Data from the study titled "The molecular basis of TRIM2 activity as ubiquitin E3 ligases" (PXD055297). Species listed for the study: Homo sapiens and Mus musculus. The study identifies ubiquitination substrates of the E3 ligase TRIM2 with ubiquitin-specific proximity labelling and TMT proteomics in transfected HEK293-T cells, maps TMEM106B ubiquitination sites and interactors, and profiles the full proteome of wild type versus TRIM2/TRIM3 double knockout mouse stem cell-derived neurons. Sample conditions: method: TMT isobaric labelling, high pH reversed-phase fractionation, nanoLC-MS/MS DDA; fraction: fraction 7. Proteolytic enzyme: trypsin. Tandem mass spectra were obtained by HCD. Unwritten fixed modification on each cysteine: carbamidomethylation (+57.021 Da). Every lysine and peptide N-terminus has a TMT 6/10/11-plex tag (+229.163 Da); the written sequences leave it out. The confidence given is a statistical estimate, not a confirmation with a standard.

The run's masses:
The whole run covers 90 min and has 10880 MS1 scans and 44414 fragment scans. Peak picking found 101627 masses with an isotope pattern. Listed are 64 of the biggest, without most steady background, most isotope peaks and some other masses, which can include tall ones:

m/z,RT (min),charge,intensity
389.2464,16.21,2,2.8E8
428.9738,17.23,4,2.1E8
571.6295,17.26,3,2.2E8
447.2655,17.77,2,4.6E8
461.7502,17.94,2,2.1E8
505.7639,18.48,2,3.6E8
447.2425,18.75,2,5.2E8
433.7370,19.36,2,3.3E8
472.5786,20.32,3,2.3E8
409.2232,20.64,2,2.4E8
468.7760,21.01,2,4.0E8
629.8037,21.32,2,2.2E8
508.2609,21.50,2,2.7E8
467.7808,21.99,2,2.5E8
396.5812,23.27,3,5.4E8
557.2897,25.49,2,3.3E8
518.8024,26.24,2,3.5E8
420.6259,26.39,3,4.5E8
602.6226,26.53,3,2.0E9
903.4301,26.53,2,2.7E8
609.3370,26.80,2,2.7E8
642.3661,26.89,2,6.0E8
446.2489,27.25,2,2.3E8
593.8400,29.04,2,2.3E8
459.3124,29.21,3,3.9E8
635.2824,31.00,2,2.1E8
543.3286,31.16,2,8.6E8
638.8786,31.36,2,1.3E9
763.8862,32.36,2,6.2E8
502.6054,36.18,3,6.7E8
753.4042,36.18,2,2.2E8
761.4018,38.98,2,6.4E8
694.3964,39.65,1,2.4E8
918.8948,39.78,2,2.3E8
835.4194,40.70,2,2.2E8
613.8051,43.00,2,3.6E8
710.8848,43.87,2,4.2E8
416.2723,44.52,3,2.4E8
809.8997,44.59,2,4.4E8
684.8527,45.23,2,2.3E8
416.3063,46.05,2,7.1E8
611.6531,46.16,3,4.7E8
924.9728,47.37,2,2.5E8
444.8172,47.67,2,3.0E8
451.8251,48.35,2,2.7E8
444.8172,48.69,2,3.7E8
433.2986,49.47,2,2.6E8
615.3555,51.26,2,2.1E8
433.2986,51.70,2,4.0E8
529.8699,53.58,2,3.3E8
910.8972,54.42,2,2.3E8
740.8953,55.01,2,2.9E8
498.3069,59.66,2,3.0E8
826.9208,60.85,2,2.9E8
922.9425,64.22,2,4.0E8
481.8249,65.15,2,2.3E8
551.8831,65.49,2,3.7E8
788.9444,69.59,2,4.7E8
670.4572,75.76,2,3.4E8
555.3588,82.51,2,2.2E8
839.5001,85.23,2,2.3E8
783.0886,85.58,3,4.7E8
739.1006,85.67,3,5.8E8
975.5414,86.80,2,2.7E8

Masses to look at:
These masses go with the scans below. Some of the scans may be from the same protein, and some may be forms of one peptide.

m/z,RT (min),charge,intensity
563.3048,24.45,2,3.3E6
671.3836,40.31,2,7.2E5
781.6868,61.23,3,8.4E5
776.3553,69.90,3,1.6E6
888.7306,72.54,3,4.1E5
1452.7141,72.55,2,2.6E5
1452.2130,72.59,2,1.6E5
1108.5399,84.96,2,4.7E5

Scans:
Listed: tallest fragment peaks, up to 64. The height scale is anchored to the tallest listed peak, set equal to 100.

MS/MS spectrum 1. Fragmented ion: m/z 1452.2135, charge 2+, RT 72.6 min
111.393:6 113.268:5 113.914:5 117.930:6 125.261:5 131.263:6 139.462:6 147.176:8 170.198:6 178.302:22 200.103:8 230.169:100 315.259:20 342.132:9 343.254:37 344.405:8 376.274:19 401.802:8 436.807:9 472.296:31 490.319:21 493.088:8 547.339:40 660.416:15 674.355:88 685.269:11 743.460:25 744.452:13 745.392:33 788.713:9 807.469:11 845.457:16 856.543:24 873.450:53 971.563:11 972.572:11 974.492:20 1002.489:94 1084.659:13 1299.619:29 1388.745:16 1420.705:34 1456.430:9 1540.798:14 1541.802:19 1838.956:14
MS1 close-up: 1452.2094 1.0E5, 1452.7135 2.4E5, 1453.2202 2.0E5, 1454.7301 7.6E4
Labelled peaks:
y1 +K 376.274
y2 +N 490.319
y3 +G 547.339
b1 +I 343.254
b2 +E 472.296
b4 +SD 674.355
b5 +A 745.392
b6 +Q 873.450
b7 +E 1002.489
b10 +PAE 1299.619
y5-CH4SO 743.460
y6-CH4SO 856.543
y8-CH4SO 1084.659
y12-CH4SO 1540.798
a1 315.259
a6 845.457
a7 974.492
int(AQ) 200.103
int(PEDDLD) 685.269
cleaved tag 230.169
y12-CH4SO isotope 1541.802
Peptide matches:
* IESDAQEPAEPEDDLDIM(+15.99)LGNK - very high
From: Eukaryotic translation initiation factor 2 subunit 2 (Eif2s2, Q99L45)

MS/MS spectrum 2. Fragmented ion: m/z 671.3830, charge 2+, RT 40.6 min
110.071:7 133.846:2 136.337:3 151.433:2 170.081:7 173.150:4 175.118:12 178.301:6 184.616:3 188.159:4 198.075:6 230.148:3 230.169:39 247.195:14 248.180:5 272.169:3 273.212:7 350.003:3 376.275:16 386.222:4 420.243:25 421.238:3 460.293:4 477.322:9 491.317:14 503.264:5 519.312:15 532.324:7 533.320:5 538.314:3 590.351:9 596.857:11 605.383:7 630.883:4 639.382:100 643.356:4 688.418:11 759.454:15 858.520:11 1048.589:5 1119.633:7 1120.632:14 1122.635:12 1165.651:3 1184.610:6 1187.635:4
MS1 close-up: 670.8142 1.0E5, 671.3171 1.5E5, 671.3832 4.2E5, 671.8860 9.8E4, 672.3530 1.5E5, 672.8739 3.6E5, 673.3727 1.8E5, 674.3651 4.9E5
Labelled peaks: -
Peptide matches: unassigned

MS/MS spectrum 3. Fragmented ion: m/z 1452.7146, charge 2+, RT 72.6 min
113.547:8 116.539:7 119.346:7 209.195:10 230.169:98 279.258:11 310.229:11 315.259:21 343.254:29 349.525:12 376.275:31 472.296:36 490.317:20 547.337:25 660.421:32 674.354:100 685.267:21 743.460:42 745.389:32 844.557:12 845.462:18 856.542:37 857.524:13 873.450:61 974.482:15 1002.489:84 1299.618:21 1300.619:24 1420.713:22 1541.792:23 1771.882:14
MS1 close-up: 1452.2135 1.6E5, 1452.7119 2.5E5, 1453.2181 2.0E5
Labelled peaks:
y1 +K 376.275
y2 +N 490.317
y3 +G 547.337
y4 +L 660.421
b1 +I 343.254
b2 +E 472.296
b4 +SD 674.354
b5 +A 745.389
b6 +Q 873.450
b7 +E 1002.489
b10 +PAE 1299.618
y5-CH4SO 743.460
y6-CH4SO 856.542
a1 315.259
int(PEDDLD) 685.267
cleaved tag 230.169
b10 isotope 1300.619
Peptide matches:
* IESDAQEPAEPEDDLDIM(+15.99)LGNK picked at isotope +1 - high
* IESDAQEPAEP(+15.99)EDDLDIMLGNK picked at isotope +1 - very low
Too few site-determining ions to place the modification firmly.
From: Eukaryotic translation initiation factor 2 subunit 2 (Eif2s2, Q99L45)

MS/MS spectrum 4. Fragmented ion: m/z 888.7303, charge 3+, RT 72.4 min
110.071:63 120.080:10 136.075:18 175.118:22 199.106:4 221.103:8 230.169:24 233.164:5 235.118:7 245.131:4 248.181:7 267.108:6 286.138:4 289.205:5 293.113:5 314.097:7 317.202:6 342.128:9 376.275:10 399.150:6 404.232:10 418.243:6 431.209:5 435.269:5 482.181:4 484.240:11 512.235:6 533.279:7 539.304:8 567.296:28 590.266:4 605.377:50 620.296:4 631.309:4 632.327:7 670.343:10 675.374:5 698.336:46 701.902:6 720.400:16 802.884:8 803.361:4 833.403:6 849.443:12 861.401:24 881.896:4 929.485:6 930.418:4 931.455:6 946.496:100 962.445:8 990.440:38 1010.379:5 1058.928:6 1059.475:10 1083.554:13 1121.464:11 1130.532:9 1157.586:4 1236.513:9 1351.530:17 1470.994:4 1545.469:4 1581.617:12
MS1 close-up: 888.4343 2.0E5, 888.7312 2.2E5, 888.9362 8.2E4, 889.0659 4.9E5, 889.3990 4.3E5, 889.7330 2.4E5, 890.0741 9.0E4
Labelled peaks:
y1 +R 175.118
y3 +FI 435.269
y5 +GI 605.377
y6 +D 720.400
y7 +E 849.443
y8 +P 946.496
y9 +H 1083.554
b1 +S 317.202
b2 +S 404.232
b3 +Y 567.296
b4 +M 698.336
b5 +Y 861.401
b6 +E 990.440
b8 +MD 1236.513
b9 +D 1351.530
b11 +TE 1581.617
b16(2+) 1058.928
y3-NH3 418.243
y9-H2O(2+) 533.279
a1 289.205
a3 539.304
a4 670.343
a5 833.403
a6 962.445
int(HP) 235.118
int(EH) 267.108
int(DGI) 286.138
int(YE) 293.113
int(PED) 342.128
int(PEDG) 399.150
int(PEDGI) 512.235
Imm-H 110.071
Imm-F 120.080
Imm-Y 136.075
cleaved tag 230.169
Peptide matches:
* SSYMYEMDDTEHPEDGIFIR - very high
From: Mitotic checkpoint protein BUB3 (Bub3, Q9WVA3)

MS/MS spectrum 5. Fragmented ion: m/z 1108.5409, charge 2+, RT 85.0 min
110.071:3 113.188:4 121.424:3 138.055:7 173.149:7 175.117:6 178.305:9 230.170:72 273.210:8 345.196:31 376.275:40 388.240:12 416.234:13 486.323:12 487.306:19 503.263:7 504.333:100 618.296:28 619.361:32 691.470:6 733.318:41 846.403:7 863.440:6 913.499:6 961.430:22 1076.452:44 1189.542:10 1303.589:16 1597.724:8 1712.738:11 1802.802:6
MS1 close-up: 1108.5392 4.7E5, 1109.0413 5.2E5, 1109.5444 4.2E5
Labelled peaks:
y1 +K 376.275
y2 +Q 504.333
y3 +N(+0.98) 619.361
y5 +FF 913.499
b1 +D 345.196
b2 +A 416.234
b3 +S 503.263
b4 +D 618.296
b5 +D 733.318
b6 +L 846.403
b7 +D 961.430
b8 +D 1076.452
b9 +L 1189.542
b10 +N 1303.589
b12 +FF 1597.724
b13 +N(+0.98) 1712.738
y2-H2O 486.323
y2-NH3 487.306
a2 388.240
cleaved tag 230.170
Peptide matches:
* DASDDLDDLNFFN(+0.98)QK - very high
From: Eukaryotic translation initiation factor 2 subunit 2 (Eif2s2, Q99L45)

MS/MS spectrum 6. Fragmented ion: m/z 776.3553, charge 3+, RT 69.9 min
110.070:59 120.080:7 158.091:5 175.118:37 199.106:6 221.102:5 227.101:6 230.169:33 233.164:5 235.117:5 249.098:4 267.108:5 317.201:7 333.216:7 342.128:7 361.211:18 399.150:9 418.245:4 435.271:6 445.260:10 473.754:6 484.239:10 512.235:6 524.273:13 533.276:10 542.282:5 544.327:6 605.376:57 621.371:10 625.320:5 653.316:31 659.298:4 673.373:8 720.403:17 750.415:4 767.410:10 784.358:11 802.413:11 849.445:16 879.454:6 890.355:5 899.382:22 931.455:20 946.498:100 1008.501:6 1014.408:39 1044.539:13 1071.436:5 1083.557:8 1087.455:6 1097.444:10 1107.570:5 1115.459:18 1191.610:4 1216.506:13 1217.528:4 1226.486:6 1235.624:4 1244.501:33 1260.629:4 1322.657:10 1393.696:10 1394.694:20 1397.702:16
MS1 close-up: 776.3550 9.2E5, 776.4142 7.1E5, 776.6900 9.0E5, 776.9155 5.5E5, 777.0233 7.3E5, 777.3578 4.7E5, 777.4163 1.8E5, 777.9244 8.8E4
Compared with scan 4, the neutral mass is about 337.12 Da lighter. Recurring here: that scan's y1, y3, y5, y6, y7, y8 and y9. Shifted by that mass: that scan's b4 to 361.211 (b1 here), b5 to 524.273 (b2 here), b6 to 653.316 (b3 here), b8 to 899.382 (b5 here), b9 to 1014.408 (b6 here).
Labelled peaks:
y1 +R 175.118
y3 +FI 435.271
y5 +GI 605.376
y6 +D 720.403
y7 +E 849.445
y8 +P 946.498
y8(2+) 473.754
y9 +H 1083.557
y9(2+) 542.282
b1 +M 361.211
b2 +Y 524.273
b3 +E 653.316
b4 +M 784.358
b5 +D 899.382
b6 +D 1014.408
b7 +T 1115.459
b8 +E 1244.501
b13(2+) 890.355
y1-NH3 158.091
y3-NH3 418.245
y9-H2O(2+) 533.276
b7-H2O 1097.444
b8-H2O 1226.486
a1 333.216
a3 625.320
a7 1087.455
a8 1216.506
int(PE-CO) 199.106
int(PE) 227.101
int(HP) 235.117
int(EH-H2O) 249.098
int(EH) 267.108
int(PED) 342.128
int(PEDG) 399.150
int(PEDGI) 512.235
int(PEDGIF) 659.298
Imm-H 110.070
Imm-F 120.080
cleaved tag 230.169
Peptide matches:
* MYEMDDTEHPEDGIFIR - very high
From: Mitotic checkpoint protein BUB3 (Bub3, Q9WVA3)

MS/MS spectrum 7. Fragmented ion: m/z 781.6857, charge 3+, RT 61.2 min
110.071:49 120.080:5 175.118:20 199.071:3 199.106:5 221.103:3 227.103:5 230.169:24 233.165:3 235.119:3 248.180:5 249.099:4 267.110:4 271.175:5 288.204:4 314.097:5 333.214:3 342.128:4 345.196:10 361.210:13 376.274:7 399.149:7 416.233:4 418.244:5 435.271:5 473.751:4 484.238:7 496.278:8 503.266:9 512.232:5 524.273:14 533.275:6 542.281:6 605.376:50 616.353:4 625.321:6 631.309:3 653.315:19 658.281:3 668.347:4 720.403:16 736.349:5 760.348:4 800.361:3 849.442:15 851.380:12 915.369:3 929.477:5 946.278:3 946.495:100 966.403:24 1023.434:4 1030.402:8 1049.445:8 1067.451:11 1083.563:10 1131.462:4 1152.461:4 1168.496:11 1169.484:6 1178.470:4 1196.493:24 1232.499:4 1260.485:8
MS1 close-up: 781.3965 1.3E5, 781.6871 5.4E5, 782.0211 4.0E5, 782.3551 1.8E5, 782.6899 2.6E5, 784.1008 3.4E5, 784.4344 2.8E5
Compared with scan 6, the neutral mass is about 15.99 Da heavier. Recurring here: that scan's y3, y5, y6, y7, y8, y8(2+), y9 and y9(2+). Moved by the same mass: scan 6's b5 to 915.369, b6 to 1030.402, b7 to 1131.462, b8 to 1260.485.
Labelled peaks:
y1 +R 175.118
y2 +I 288.204
y3 +F 435.271
y5 +GI 605.376
y6 +D 720.403
y7 +E 849.442
y8 +P 946.495
y8(2+) 473.751
y9 +H 1083.563
y9(2+) 542.281
b1 +M 361.210
b2 +Y 524.273
b3 +E 653.315
b5 +M(+15.99)D 915.369
b6 +D 1030.402
b7 +T 1131.462
b8 +E 1260.485
y2-NH3 271.175
y3-NH3 418.244
y8-NH3 929.477
y9-H2O(2+) 533.275
b4-CH4SO 736.349
b5-CH4SO 851.380
b6-CH4SO 966.403
b7-CH4SO 1067.451
b8-CH4SO 1196.493
a1 333.214
a2 496.278
a3 625.321
a8 1232.499
precursor-CH4SO(3+) 760.348
int(PE-CO) 199.106
int(PE) 227.103
int(HP) 235.119
int(EH-H2O) 249.099
int(EH) 267.110
int(PED) 342.128
int(PEDG) 399.149
int(PEDGI) 512.232
Imm-H 110.071
Imm-F 120.080
cleaved tag 230.169
Peptide matches:
* MYEM(+15.99)DDTEHPEDGIFIR - very high
From: Mitotic checkpoint protein BUB3 (Bub3, Q9WVA3)

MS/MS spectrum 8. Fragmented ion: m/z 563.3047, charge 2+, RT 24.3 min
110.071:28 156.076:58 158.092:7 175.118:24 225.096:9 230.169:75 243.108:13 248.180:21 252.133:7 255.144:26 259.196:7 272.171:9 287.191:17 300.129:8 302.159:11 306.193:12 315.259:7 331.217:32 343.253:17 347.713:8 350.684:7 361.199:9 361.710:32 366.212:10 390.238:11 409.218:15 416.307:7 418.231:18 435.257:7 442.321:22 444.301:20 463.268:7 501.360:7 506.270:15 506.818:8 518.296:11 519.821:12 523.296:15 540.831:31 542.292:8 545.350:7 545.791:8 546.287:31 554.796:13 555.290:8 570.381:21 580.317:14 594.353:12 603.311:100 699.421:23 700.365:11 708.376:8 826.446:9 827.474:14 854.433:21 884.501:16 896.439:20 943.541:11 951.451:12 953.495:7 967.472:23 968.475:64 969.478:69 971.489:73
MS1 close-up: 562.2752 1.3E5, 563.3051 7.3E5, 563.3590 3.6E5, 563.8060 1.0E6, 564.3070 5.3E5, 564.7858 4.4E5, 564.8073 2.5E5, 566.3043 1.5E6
Labelled peaks:
y1 +R 175.118
y2 +P 272.171
y5 +PPG 523.296
y6 +G 580.317
y7 +Q 708.376
b1 +G 287.191
b2 +M 418.231
b3 +Q 546.287
b4 +G 603.311
b5 +P 700.365
b7 +PG 854.433
y1-NH3 158.092
y2-NH3 255.144
y4-NH3 409.218
y5-NH3 506.270
a1 259.196
a2 390.238
a3 518.296
a7 826.446
precursor-NH3(2+) 554.796
int(GPP) 252.133
cleaved tag 230.169
Peptide matches:
* GMQGPPGPR - very high
From: pre-mRNA 3' end processing protein WDR33 (Wdr33, Q8K4P0)

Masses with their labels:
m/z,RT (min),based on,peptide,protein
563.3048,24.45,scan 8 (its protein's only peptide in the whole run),GMQGPPGPR,Wdr33 (rests on one peptide)
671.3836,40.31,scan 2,not assigned,-
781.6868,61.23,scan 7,MYEM(+15.99)DDTEHPEDGIFIR,Bub3
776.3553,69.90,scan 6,MYEMDDTEHPEDGIFIR,Bub3
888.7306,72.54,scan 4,SSYMYEMDDTEHPEDGIFIR,Bub3
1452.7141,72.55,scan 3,IESDAQEPAEPEDDLDIM(+15.99)LGNK picked at isotope +1 (site uncertain),Eif2s2
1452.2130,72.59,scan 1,IESDAQEPAEPEDDLDIM(+15.99)LGNK,Eif2s2
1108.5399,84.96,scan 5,DASDDLDDLNFFN(+0.98)QK,Eif2s2

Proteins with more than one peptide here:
- Scans 1, 3 and 5: 2 peptides of Eukaryotic translation initiation factor 2 subunit 2 (Eif2s2, Q99L45). These scans cover residues 65-79 and 103-124 of its 331 residues.
- Scans 4, 6 and 7: 2 peptides of Mitotic checkpoint protein BUB3 (Bub3, Q9WVA3). These scans cover residues 295-314 of its 326 residues.